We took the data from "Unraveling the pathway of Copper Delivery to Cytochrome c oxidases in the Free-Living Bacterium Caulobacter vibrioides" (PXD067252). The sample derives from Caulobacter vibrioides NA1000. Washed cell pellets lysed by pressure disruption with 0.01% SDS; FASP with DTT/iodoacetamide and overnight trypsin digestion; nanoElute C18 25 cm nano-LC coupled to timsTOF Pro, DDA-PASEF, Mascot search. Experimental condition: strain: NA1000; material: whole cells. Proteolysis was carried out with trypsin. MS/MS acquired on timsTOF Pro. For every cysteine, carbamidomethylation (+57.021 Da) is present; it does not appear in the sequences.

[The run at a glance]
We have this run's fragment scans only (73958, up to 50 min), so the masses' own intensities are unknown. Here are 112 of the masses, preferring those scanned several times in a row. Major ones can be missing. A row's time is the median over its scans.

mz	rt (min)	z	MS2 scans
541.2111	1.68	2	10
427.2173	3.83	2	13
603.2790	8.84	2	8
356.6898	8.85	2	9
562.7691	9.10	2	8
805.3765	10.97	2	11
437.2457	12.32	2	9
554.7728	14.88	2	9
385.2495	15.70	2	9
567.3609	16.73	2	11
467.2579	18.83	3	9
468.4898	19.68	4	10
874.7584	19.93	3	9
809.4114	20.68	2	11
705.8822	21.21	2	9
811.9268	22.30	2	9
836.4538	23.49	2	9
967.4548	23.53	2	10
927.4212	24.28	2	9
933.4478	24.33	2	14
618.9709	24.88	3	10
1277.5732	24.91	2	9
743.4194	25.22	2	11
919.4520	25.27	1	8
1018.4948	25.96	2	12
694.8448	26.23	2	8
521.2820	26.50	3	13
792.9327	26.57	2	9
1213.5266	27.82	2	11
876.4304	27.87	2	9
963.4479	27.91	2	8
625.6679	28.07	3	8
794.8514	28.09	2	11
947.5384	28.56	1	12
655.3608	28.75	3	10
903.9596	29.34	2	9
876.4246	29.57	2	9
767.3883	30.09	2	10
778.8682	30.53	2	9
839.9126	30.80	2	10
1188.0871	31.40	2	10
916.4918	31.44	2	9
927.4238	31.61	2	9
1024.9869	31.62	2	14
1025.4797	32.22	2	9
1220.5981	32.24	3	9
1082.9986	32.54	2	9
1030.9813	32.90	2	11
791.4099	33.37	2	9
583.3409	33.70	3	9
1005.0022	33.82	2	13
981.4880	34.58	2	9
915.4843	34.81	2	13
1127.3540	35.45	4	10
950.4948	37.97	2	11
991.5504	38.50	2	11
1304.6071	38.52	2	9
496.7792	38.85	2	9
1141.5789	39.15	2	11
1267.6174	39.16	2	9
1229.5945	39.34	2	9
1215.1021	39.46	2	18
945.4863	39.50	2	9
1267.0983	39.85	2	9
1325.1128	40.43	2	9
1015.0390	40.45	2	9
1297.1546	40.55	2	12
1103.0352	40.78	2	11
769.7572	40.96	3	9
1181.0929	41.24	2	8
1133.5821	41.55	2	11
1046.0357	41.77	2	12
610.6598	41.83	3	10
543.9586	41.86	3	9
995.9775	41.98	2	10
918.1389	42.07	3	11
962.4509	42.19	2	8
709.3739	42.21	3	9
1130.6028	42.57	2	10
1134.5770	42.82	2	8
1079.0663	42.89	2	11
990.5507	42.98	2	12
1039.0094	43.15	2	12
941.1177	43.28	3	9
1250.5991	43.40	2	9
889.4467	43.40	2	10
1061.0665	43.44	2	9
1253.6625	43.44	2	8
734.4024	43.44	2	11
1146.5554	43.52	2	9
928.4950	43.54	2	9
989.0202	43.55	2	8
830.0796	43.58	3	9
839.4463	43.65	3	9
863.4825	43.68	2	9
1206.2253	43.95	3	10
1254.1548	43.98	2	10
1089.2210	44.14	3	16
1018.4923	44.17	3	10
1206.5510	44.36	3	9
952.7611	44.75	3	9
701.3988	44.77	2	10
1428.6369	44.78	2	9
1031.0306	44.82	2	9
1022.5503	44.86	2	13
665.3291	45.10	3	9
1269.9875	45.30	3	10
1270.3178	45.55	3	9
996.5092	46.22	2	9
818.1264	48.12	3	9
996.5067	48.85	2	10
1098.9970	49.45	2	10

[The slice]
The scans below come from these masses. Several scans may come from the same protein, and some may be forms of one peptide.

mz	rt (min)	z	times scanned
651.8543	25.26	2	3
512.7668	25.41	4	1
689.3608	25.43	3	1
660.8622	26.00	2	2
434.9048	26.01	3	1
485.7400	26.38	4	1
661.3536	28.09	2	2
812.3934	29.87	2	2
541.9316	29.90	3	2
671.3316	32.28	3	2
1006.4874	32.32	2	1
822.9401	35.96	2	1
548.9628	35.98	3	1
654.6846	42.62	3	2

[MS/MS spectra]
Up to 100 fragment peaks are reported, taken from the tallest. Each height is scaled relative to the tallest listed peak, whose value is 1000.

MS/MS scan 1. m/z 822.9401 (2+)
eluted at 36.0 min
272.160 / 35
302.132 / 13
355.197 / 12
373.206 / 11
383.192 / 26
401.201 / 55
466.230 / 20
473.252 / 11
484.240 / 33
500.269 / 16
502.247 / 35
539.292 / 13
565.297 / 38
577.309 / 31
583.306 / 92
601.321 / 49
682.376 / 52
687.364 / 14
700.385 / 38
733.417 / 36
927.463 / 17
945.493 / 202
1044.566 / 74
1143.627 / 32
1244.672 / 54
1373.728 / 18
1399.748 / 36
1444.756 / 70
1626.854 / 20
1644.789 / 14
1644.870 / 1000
Ions assigned:
  577.309 y4+
  733.417 y5+ +R
  945.493 y7+ +PD
  473.252 y7++
  1044.566 y8+ +V
  1143.627 y9+ +V
  1244.672 y10+ +T
  1373.728 y11+ +E
  687.364 y11++
  1444.756 y12+ +A
  272.160 b3+ +TVA
  401.201 b4+ +E
  502.247 b5+ +T
  601.321 b6+ +V
  700.385 b7+ +V
  583.306 b11++
  383.192 b4-H2O+
  484.240 b5-H2O+
  682.376 b7-H2O+
  373.206 a4+
  1644.870 precursor+
  302.132 internal AET
Putative IDs:
- TVAETVVPDRPFWK | 0.99
From: Carbonic anhydrase (CCNA_03684, A0A0H3CC78)

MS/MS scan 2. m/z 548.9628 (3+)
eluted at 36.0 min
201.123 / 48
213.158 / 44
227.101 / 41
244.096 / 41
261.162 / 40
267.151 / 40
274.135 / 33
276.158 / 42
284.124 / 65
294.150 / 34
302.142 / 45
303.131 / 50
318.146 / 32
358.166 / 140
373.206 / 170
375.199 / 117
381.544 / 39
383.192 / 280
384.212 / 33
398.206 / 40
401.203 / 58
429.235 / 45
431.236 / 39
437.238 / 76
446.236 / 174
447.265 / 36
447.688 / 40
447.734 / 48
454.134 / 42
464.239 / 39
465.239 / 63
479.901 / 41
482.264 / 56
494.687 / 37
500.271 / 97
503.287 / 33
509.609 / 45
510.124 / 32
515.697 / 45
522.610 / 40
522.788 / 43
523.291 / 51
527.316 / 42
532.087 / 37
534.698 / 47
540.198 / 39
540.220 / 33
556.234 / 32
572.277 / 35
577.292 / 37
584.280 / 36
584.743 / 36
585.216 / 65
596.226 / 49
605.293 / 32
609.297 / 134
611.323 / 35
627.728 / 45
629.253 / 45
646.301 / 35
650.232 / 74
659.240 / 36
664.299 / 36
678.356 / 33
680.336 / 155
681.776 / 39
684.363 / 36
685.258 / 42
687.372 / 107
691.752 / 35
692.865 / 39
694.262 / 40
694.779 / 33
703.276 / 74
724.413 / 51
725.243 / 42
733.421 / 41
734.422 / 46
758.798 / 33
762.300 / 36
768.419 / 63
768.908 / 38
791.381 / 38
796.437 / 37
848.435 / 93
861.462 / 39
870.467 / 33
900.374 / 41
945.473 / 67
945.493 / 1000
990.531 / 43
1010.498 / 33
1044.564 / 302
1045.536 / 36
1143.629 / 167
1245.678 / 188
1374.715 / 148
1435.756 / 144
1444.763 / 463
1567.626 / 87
The same neutral mass as scan 1, in a different charge state and at about the same time. Shared peaks include scan 1's b4+, y5+, y7+, y8+, y9+, y11++ and y12+.
Ions assigned:
  733.421 y5+
  848.435 y6+ +D
  945.493 y7+ +P
  1044.564 y8+ +V
  522.788 y8++
  1143.629 y9+ +V
  687.372 y11++ +ET
  1444.763 y12+ +A
  201.123 b2+ +TV
  401.203 b4+ +AE
  464.239 y7-H2O++
  678.356 y11-H2O++
  383.192 b4-H2O+
  373.206 a4+
  429.235 internal ETVV
  523.291 y8++ isotope
Putative IDs:
- TVAETVVPDRPFWK | 0.99
From: Carbonic anhydrase (CCNA_03684, A0A0H3CC78)

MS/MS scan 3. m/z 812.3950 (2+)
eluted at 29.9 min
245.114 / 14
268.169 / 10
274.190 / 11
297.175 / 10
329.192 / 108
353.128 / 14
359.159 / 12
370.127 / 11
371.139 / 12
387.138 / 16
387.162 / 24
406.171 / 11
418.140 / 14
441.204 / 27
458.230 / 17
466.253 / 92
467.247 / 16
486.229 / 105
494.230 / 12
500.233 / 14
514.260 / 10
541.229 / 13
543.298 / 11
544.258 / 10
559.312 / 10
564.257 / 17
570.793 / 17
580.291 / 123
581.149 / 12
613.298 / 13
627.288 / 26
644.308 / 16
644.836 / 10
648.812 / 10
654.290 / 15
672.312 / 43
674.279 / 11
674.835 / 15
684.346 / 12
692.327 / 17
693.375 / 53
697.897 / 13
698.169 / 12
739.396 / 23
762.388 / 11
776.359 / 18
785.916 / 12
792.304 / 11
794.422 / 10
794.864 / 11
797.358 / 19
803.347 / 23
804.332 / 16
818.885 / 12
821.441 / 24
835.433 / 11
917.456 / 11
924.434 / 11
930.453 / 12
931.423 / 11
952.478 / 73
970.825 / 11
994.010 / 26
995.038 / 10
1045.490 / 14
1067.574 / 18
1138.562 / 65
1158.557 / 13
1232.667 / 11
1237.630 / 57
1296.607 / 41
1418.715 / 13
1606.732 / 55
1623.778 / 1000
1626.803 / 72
Ions assigned:
  329.192 y3+ +PGR
  466.253 y4+ +H
  580.291 y5+ +N
  693.375 y6+ +I
  821.441 y7+ +Q
  952.478 y8+ +M
  1138.562 y9+ +W
  1237.630 y10+ +V
  387.162 b5+
  486.229 b6+ +V
  672.312 b7+ +W
  803.347 b8+ +M
  931.423 b9+ +Q
  1158.557 b11+ +IN
  674.835 y11-NH3++
  654.290 b7-H2O+
  1623.778 precursor+
Putative IDs:
- SGGGQVWMQINHPGR | 0.99
From: NADH-dependent flavin oxidoreductase (CCNA_03179, A0A0H3CAY7)

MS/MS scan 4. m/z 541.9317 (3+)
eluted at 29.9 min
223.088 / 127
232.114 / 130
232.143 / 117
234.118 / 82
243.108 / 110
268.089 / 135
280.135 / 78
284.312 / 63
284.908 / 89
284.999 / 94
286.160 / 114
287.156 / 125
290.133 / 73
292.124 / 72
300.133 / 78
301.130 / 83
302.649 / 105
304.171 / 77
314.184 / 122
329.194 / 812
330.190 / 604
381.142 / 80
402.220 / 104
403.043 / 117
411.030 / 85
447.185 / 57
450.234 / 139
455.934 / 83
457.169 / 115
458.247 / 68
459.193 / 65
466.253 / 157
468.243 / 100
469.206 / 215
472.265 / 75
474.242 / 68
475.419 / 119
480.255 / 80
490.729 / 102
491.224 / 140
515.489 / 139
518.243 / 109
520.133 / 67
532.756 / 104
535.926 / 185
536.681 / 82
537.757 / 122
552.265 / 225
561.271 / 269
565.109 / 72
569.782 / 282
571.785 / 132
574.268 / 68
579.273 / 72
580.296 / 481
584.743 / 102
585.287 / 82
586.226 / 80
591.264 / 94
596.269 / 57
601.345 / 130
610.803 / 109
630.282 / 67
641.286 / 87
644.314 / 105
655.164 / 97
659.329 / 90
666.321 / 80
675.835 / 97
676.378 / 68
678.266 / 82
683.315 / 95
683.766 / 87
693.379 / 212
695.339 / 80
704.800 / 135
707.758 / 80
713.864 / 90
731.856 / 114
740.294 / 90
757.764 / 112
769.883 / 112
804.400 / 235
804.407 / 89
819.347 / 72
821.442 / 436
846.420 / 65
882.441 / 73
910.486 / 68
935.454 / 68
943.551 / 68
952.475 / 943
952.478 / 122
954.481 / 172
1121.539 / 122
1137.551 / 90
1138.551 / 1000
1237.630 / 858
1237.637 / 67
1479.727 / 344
Same neutral mass as scan 3, in a different charge state and at about the same time. Recurring here: scan 3's y3+, y4+, y5+, y6+, y7+, y8+, y9+ and y10+.
Ions assigned:
  232.143 y2+ +GR
  329.194 y3+ +P
  466.253 y4+ +H
  580.296 y5+ +N
  693.379 y6+ +I
  821.442 y7+ +Q
  952.478 y8+ +M
  1138.551 y9+ +W
  569.782 y9++
  1237.630 y10+ +V
  1479.727 y13+ +GGQ
  804.407 y7-NH3+
  935.454 y8-NH3+
  1121.539 y9-NH3+
  561.271 y9-NH3++
  610.803 y10-NH3++
  731.856 y13-NH3++
  469.206 b6-NH3+
  535.926 precursor-H2O+++
  243.108 internal GGQ
  300.133 internal GGGQ
Putative IDs:
- SGGGQVWMQINHPGR | 0.99
From: NADH-dependent flavin oxidoreductase (CCNA_03179, A0A0H3CAY7)

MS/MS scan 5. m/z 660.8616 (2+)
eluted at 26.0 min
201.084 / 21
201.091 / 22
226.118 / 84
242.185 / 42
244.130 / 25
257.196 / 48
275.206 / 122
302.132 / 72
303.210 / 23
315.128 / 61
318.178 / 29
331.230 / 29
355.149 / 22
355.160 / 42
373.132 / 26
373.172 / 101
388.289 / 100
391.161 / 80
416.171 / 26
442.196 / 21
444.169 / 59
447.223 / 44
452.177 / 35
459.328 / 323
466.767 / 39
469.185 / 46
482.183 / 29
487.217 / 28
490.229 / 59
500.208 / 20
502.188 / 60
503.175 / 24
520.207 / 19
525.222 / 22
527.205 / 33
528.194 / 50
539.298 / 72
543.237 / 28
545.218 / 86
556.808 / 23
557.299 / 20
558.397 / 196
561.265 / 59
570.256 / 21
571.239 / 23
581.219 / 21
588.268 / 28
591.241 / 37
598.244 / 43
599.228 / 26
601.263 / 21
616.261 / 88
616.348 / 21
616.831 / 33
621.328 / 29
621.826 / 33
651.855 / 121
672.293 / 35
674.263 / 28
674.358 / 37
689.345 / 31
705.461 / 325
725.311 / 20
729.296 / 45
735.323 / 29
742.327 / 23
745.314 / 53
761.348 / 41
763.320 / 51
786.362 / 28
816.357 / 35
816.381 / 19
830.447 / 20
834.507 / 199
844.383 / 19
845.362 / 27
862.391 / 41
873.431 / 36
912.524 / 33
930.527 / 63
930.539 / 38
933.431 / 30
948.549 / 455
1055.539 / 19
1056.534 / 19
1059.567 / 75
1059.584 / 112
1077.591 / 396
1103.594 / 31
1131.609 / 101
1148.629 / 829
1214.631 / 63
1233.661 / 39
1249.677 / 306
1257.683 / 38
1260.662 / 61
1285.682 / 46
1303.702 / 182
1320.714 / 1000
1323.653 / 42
Ions assigned:
  275.206 y2+ +KK
  388.289 y3+ +L
  459.328 y4+ +A
  558.397 y5+ +V
  705.461 y6+ +F
  834.507 y7+ +E
  948.549 y8+ +N
  1077.591 y9+ +E
  539.298 y9++
  1148.629 y10+ +A
  1249.677 y11+ +T
  244.130 b3+ +ATA
  373.172 b4+ +E
  487.217 b5+ +N
  616.261 b6+ +E
  763.320 b7+ +F
  862.391 b8+ +V
  933.431 b9+ +A
  257.196 y2-H2O+
  930.539 y8-H2O+
  1059.584 y9-H2O+
  1131.609 y10-NH3+
  616.831 y11-NH3++
  226.118 b3-H2O+
  355.160 b4-H2O+
  598.244 b6-H2O+
  599.228 b6-NH3+
  745.314 b7-H2O+
  844.383 b8-H2O+
  845.362 b8-NH3+
  651.855 precursor-H2O++
  1320.714 precursor+
  242.185 internal LK
  302.132 internal TAE
  315.128 internal AEN
  373.132 internal ENE
  391.161 internal NEF
  444.169 internal AENE
  447.223 internal EFVA
  490.229 internal NEFV
  520.207 internal ENEF
Putative IDs:
- ATAENEFVALKK | 0.90
- TAAENEFVALKK | 0.10
More than one peptide fits the precursor and some of the fragments.

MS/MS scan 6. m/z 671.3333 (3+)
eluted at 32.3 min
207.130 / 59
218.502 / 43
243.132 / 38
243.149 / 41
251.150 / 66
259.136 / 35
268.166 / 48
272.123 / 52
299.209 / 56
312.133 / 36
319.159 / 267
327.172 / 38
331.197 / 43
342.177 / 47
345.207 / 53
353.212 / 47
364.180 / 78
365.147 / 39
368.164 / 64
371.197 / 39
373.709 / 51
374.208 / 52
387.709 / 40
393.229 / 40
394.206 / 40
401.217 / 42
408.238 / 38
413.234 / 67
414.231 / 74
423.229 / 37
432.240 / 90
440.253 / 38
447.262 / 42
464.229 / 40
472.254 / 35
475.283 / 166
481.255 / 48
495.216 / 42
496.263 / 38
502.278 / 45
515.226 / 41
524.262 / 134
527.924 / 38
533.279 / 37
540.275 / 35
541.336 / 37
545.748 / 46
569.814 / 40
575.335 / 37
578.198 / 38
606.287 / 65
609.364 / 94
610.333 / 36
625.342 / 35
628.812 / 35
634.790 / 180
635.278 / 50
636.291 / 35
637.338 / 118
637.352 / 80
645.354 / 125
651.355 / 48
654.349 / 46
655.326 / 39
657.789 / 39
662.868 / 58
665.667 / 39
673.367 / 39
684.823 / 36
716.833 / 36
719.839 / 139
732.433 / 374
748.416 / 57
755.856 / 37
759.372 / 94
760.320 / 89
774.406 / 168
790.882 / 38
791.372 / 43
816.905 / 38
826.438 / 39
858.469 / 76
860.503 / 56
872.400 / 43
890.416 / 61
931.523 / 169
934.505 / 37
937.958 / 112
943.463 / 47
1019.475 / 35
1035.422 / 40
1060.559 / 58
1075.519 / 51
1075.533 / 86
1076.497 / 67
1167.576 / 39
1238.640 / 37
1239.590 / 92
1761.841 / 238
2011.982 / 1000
Ions assigned:
  319.159 y3+ +DGK
  432.240 y4+ +I
  645.354 y7+ +AAA
  858.469 y10+ +GGV
  1075.519 y12+ +GC
  716.833 y15++ +GHY
  1761.841 y18+ +MVV
  937.958 y19++ +I
  251.150 b2+ +HI
  481.255 b4+ +MV
  637.352 b6+ +VG
  774.406 b7+ +H
  387.709 b7++
  606.287 b11++
  634.790 b12++ +G
  719.839 b14++ +VA
  790.882 b16++ +AA
  414.231 y4-H2O+
  364.180 b3-H2O+
  665.667 precursor-NH3+++
  2011.982 precursor+
Putative IDs:
- HIMVVGHYGCGGVAAAIDGK | 0.99
From: Carbonic anhydrase (CCNA_03684, A0A0H3CC78)

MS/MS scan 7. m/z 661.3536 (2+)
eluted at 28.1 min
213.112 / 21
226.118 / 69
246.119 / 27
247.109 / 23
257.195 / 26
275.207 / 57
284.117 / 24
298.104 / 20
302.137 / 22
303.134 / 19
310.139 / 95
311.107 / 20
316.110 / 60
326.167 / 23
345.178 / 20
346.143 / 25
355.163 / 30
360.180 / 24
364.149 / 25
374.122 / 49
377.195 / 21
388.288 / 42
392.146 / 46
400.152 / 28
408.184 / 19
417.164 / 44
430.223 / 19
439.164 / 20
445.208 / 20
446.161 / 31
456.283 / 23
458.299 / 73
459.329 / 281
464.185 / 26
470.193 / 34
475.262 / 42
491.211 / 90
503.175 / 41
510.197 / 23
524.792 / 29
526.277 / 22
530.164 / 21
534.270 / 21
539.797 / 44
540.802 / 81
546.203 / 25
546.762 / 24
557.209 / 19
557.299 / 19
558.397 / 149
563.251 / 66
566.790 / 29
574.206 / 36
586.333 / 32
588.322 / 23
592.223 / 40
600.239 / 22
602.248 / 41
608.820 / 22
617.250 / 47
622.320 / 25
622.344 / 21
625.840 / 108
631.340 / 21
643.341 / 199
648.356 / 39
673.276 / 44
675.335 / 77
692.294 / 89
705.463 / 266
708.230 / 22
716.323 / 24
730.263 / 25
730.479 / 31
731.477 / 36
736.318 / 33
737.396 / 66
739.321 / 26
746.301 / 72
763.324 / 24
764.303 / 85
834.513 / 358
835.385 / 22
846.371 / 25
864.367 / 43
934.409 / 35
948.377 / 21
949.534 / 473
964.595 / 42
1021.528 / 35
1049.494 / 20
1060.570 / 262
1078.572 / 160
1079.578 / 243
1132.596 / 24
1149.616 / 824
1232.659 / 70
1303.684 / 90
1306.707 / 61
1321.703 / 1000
Against scan 5, the neutral mass is about 0.98 Da heavier. The peaks in common include that scan's y2+, y3+, y4+, y5+, y6+ and y7+. Moved by the same mass: that scan's b6+ to 617.250, b7+ to 764.303, b9+ to 934.409, y8+ to 949.534, y9+ to 1078.572.
Ions assigned:
  275.207 y2+ +KK
  388.288 y3+ +L
  459.329 y4+ +A
  558.397 y5+ +V
  705.463 y6+ +F
  834.513 y7+ +E
  949.534 y8+ +N[Deamidated]
  1078.572 y9+ +E
  539.797 y9++
  1149.616 y10+ +A
  625.840 y11++ +T
  617.250 b6+
  764.303 b7+ +F
  934.409 b9+ +VA
  257.195 y2-H2O+
  1060.570 y9-H2O+
  1132.596 y10-NH3+
  566.790 y10-NH3++
  1232.659 y11-H2O+
  226.118 b3-H2O+
  355.163 b4-H2O+
  470.193 b5-H2O+
  746.301 b7-H2O+
  736.318 a7+
  1321.703 precursor+
  302.137 internal TAE
  374.122 internal EN[Deamidated]E
  392.146 internal N[Deamidated]EF
  417.164 internal TAEN[Deamidated]
  491.211 internal N[Deamidated]EFV
Putative IDs:
- ATAEN[Deamidated]EFVALKK | 0.99

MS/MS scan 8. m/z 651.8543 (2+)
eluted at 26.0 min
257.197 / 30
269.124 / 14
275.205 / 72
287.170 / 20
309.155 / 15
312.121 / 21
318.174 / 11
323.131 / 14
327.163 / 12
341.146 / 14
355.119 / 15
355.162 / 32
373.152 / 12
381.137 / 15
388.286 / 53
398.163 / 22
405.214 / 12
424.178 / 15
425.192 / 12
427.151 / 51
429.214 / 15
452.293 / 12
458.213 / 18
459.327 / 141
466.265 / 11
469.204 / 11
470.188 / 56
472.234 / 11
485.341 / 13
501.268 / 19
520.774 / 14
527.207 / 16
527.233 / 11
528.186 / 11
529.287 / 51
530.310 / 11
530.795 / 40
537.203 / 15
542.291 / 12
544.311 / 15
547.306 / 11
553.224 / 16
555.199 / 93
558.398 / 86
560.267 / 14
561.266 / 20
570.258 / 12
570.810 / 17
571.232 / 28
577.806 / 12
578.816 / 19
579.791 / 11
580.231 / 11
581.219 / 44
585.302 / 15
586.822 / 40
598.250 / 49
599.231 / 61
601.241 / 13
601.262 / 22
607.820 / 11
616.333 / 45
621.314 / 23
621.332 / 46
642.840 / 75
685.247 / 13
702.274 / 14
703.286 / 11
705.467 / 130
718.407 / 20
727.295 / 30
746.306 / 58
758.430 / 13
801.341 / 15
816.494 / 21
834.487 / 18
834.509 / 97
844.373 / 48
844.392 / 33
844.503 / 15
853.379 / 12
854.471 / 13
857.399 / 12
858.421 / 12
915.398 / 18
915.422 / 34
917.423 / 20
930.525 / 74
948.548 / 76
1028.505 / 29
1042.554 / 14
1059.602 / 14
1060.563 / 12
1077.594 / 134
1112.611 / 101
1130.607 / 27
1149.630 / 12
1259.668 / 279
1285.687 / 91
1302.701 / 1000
Against scan 5, this peptide measures about 18.01 Da lighter. The peaks in common include that scan's y2+, y3+, y4+, y5+, y6+, y7+, y8+ and y9+. Moved by the same mass: that scan's b4+ to 355.162, b5+ to 469.204, b6+ to 598.250, b8+ to 844.392, b9+ to 915.422.
Ions assigned:
  275.205 y2+ +KK
  388.286 y3+ +L
  459.327 y4+ +A
  558.398 y5+ +V
  705.467 y6+ +F
  834.509 y7+ +E
  948.548 y8+ +N
  1077.594 y9+ +E
  616.333 y11++ +T[Dehydrated]A
  355.162 b4+
  469.204 b5+ +N
  598.250 b6+ +E
  844.392 b8+ +FV
  915.422 b9+ +A
  1028.505 b10+ +L
  257.197 y2-H2O+
  816.494 y7-H2O+
  930.525 y8-H2O+
  466.265 y8-NH3++
  1059.602 y9-H2O+
  1060.563 y9-NH3+
  530.795 y9-NH3++
  1130.607 y10-H2O+
  607.820 y11-NH3++
  580.231 b6-H2O+
  581.219 b6-NH3+
  727.295 b7-H2O+
  642.840 precursor-H2O++
  1302.701 precursor+
Putative IDs:
- AT[Dehydrated]AENEFVALKK | 0.80
- anything else | 0.20

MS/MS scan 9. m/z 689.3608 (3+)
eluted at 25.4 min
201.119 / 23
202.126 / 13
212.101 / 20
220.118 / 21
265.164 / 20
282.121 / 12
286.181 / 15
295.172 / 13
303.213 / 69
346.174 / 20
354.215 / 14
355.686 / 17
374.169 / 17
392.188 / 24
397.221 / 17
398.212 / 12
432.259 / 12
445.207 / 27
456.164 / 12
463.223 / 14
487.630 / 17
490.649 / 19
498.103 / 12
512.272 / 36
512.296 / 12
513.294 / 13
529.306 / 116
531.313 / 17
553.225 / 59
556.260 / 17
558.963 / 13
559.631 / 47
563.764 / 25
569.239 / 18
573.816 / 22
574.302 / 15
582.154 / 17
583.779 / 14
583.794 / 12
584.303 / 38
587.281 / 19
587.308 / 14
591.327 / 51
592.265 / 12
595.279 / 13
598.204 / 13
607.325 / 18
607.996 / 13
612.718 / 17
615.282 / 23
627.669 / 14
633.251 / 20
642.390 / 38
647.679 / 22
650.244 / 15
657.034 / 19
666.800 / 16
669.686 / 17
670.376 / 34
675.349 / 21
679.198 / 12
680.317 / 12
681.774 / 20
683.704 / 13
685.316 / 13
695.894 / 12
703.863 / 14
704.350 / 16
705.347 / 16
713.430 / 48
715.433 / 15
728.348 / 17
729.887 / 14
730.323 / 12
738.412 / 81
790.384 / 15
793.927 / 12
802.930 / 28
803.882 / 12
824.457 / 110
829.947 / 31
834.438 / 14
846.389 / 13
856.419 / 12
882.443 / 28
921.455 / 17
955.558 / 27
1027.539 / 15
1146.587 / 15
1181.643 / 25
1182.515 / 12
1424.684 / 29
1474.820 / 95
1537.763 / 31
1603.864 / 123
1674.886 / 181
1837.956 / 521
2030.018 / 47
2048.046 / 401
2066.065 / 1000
Ions assigned:
  303.213 y2+ +KR
  432.259 y3+ +E
  529.306 y4+ +P
  642.390 y5+ +I
  713.430 y6+ +A
  955.558 y8+ +LE
  1181.643 y10+ +PE
  591.327 y10++
  1474.820 y12+ +HR
  1603.864 y13+ +E
  1674.886 y14+ +A
  1837.956 y15+ +Y
  392.188 b3+ +EVY
  463.223 b4+ +A
  592.265 b5+ +E
  556.260 b9++
  1424.684 b12+ +LEA
  1537.763 b13+ +I
  882.443 b15++ +PE
  824.457 y7-H2O+
  793.927 y13-NH3++
  374.169 b3-H2O+
  445.207 b4-H2O+
  2066.065 precursor+
Putative IDs:
- EVYAEHRPELEAIPEKR | 0.99
From: Carbonic anhydrase (CCNA_03684, A0A0H3CC78)

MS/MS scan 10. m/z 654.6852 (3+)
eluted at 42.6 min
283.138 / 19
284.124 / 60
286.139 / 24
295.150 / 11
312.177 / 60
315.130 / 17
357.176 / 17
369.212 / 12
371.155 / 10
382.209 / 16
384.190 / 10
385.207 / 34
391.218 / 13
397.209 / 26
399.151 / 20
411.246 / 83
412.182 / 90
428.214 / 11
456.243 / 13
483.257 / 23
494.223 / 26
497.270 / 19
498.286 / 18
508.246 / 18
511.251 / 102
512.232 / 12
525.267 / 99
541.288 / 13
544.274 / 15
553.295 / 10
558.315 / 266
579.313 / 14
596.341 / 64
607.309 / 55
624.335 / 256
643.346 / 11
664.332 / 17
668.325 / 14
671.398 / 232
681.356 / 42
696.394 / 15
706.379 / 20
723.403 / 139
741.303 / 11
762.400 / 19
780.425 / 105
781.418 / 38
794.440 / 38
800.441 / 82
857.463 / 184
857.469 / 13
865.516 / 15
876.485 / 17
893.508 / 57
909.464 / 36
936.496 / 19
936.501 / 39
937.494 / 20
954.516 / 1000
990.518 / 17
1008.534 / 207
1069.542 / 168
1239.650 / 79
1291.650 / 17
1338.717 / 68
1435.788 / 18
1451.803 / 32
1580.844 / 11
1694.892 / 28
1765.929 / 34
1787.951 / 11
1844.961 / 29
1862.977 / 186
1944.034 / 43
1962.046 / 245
Ions assigned:
  312.177 y2+ +HR
  411.246 y3+ +V
  558.315 y4+ +F
  671.398 y5+ +L
  800.441 y6+ +E
  857.463 y7+ +G
  954.516 y8+ +P
  1069.542 y9+ +D
  1239.650 y11+ +GL
  1338.717 y12+ +V
  1451.803 y13+ +I
  1580.844 y14+ +E
  1694.892 y15+ +N
  1765.929 y16+ +A
  1862.977 y17+ +P
  382.209 b4+
  511.251 b5+ +E
  624.335 b6+ +I
  723.403 b7+ +V
  780.425 b8+ +G
  893.508 b9+ +L
  1008.534 b10+ +D
  1291.650 b13+ +PGE
  295.150 y2-NH3+
  541.288 y4-NH3+
  936.501 y8-H2O+
  937.494 y8-NH3+
  1844.961 y17-H2O+
  494.223 b5-NH3+
  607.309 b6-NH3+
  706.379 b7-NH3+
  876.485 b9-NH3+
  990.518 b10-H2O+
  483.257 a5+
  596.341 a6+
  865.516 a9+
  1962.046 precursor+
  283.138 internal PAN
  284.124 internal PGE
  286.139 internal GLD
  315.130 internal ANE
  357.176 internal NEI
  385.207 internal VGLD
  397.209 internal PGEL
  399.151 internal DPGE
  412.182 internal PANE
  428.214 internal ANEI
  456.243 internal NEIV
  525.267 internal PANEI
  544.274 internal PGELF
  643.346 internal PGELFV
Putative IDs:
- VPANEIVGLDPGELFVHR | 0.99
From: Carbonic anhydrase (CCNA_03684, A0A0H3CC78)

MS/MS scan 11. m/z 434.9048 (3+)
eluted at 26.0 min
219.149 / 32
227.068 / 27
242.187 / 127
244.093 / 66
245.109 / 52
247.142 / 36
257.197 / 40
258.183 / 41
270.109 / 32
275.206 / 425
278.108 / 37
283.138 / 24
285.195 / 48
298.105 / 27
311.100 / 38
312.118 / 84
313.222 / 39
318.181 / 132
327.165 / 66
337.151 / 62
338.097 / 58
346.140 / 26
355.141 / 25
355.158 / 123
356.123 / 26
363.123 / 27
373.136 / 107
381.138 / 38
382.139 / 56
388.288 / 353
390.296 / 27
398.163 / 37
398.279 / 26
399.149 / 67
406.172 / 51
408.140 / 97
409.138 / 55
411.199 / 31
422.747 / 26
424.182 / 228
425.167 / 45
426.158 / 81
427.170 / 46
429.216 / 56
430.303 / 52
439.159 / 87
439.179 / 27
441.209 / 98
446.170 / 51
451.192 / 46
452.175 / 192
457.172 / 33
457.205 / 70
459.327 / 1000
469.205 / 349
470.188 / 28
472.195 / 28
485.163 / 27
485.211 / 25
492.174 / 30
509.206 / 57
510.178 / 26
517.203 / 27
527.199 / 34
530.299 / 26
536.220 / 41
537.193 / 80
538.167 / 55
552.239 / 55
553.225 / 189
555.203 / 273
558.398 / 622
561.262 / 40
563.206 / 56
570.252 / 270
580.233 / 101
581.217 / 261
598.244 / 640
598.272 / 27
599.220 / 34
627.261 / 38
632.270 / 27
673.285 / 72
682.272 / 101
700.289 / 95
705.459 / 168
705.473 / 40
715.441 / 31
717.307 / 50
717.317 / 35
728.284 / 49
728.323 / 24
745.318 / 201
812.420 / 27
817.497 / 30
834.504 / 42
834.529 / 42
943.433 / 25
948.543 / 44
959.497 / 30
Ions assigned:
  275.206 y2+ +KK
  388.288 y3+ +L
  459.327 y4+ +A
  558.398 y5+ +V
  705.459 y6+ +F
  834.504 y7+ +E
  948.543 y8+ +N
  355.158 b4+
  469.205 b5+ +N
  598.244 b6+ +E
  745.318 b7+ +F
  257.197 y2-H2O+
  258.183 y2-NH3+
  530.299 y9-H2O++
  337.151 b4-H2O+
  451.192 b5-H2O+
  452.175 b5-NH3+
  580.233 b6-H2O+
  581.217 b6-NH3+
  728.284 b7-NH3+
  327.165 a4+
  441.209 a5+
  570.252 a6+
  717.317 a7+
  219.149 internal FV-CO
  242.187 internal LK
  244.093 internal EN
  247.142 internal FV
  313.222 internal ALK
  318.181 internal FVA
  373.136 internal ENE
  398.163 internal T[Dehydrated]AEN
Putative IDs:
- AT[Dehydrated]AENEFVALKK | 0.45
- ATAE[Dehydrated]NEFVALKK | 0.45
Positional isomers that this scan does not fully resolve.

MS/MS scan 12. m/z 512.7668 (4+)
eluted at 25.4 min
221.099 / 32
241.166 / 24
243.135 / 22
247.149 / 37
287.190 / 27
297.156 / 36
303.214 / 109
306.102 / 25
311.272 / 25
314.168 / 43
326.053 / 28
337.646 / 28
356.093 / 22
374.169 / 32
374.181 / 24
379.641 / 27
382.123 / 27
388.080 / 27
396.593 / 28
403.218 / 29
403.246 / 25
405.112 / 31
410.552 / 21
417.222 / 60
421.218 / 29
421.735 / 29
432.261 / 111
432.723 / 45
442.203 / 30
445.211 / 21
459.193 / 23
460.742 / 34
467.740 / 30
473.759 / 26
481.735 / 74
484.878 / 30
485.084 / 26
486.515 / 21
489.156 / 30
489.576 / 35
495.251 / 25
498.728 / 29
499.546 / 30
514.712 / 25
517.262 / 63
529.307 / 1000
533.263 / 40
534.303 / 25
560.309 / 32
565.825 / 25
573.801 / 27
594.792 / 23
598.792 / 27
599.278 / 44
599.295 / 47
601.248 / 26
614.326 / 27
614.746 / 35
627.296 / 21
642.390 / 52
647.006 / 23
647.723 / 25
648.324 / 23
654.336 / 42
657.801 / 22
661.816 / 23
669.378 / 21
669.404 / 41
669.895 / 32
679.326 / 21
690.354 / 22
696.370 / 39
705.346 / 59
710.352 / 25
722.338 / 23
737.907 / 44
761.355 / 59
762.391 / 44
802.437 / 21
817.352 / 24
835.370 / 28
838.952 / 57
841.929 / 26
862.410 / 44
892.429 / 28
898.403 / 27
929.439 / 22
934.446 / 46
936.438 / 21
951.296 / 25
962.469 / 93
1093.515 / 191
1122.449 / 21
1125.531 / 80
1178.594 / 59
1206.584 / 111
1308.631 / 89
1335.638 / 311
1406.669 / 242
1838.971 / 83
Relative to scan 9, this peptide measures about 18.02 Da lighter. Recurring here: scan 9's y2+, y3+, y4+ and y5+. Moved by the same mass: that scan's b3+ to 374.169, b4+ to 445.211, b12+ to 1406.669.
Ions assigned:
  303.214 y2+ +KR
  432.261 y3+ +E
  529.307 y4+ +P
  642.390 y5+ +I
  421.735 y7++ +EA
  669.378 y11++
  737.907 y12++ +H
  802.437 y13++ +E
  374.169 b3+ +[Glu->pyro-Glu]-EVY
  445.211 b4+ +A
  1093.515 b9+
  1206.584 b10+ +L
  1335.638 b11+ +E
  1406.669 b12+ +A
  594.792 b10-H2O++
  1178.594 a10+
  243.135 internal EL
  314.168 internal LEA
Putative IDs:
- [Glu->pyro-Glu]-EVYAEHRPELEAIPEKR | 0.75
- anything else | 0.25
From: Carbonic anhydrase (CCNA_03684, A0A0H3CC78), if the peptide is right

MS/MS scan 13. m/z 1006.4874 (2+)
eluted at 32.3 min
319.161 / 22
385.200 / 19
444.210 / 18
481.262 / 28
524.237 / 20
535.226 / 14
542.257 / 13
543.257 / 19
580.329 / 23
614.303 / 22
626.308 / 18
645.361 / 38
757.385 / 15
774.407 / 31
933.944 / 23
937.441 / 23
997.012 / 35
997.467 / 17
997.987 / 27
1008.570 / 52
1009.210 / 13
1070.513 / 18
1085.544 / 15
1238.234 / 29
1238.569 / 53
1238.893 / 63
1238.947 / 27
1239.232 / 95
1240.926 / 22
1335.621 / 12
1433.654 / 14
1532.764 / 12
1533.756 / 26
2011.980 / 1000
The same neutral mass as scan 6, at another charge and at about the same time. Shared peaks include that scan's b4+, b7+, y3+ and y7+.
Ions assigned:
  319.161 y3+ +DGK
  645.361 y7+
  1238.569 y13+
  481.262 b4+
  580.329 b5+ +V
  774.407 b7+ +GH
  997.987 precursor-NH3++
  2011.980 precursor+
Putative IDs:
- HIMVVGHYGCGGVAAAIDGK | 0.90
From: Carbonic anhydrase (CCNA_03684, A0A0H3CC78)

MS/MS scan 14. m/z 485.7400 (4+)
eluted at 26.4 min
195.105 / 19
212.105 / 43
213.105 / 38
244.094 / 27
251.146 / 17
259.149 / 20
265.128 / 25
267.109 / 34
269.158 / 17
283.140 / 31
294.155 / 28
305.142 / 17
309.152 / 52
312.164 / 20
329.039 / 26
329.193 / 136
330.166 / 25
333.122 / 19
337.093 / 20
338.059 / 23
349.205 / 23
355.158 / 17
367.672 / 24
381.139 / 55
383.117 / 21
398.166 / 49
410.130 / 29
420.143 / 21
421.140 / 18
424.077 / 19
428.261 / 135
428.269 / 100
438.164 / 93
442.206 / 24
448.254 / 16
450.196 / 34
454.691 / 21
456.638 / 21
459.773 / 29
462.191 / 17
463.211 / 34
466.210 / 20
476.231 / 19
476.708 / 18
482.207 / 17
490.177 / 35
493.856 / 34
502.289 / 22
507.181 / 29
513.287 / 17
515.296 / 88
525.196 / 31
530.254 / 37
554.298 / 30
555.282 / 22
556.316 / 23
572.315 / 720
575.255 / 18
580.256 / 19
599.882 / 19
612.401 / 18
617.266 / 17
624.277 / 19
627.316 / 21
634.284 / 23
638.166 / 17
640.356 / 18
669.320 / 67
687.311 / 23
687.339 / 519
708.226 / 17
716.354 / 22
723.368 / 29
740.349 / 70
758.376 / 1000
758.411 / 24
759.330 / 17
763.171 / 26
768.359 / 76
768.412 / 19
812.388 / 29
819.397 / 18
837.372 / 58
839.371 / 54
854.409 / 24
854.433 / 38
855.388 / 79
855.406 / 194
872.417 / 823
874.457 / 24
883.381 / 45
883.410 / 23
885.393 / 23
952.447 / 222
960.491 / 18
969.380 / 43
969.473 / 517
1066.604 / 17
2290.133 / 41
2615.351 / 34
Ions assigned: none
Putative IDs: no confident match

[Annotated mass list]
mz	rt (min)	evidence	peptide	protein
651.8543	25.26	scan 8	AT[Dehydrated]AENEFVALKK (uncertain)	-
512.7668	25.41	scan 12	[Glu->pyro-Glu]-EVYAEHRPELEAIPEKR (uncertain)	Carbonic anhydrase (A0A0H3CC78), if the peptide is right
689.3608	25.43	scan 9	EVYAEHRPELEAIPEKR	Carbonic anhydrase (A0A0H3CC78)
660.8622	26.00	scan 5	ATAENEFVALKK	-
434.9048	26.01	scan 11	AT[Dehydrated]AENEFVALKK (site uncertain)	-
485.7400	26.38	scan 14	no label	-
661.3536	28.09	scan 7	ATAEN[Deamidated]EFVALKK	-
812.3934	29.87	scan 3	SGGGQVWMQINHPGR	NADH-dependent flavin oxidoreductase (A0A0H3CAY7)
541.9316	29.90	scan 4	SGGGQVWMQINHPGR	NADH-dependent flavin oxidoreductase (A0A0H3CAY7)
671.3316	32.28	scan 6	HIMVVGHYGCGGVAAAIDGK	Carbonic anhydrase (A0A0H3CC78)
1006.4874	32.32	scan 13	HIMVVGHYGCGGVAAAIDGK	Carbonic anhydrase (A0A0H3CC78)
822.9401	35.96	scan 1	TVAETVVPDRPFWK	Carbonic anhydrase (A0A0H3CC78)
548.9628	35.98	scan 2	TVAETVVPDRPFWK	Carbonic anhydrase (A0A0H3CC78)
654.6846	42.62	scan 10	VPANEIVGLDPGELFVHR	Carbonic anhydrase (A0A0H3CC78)

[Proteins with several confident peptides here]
- Scans 1, 2, 6, 9, 10 and 13: 4 peptides of Carbonic anhydrase (CCNA_03684, A0A0H3CC78). These scans cover residues 45-62, 90-109, 123-139 and 203-216 of its 222 residues. Scan 12 may belong here too.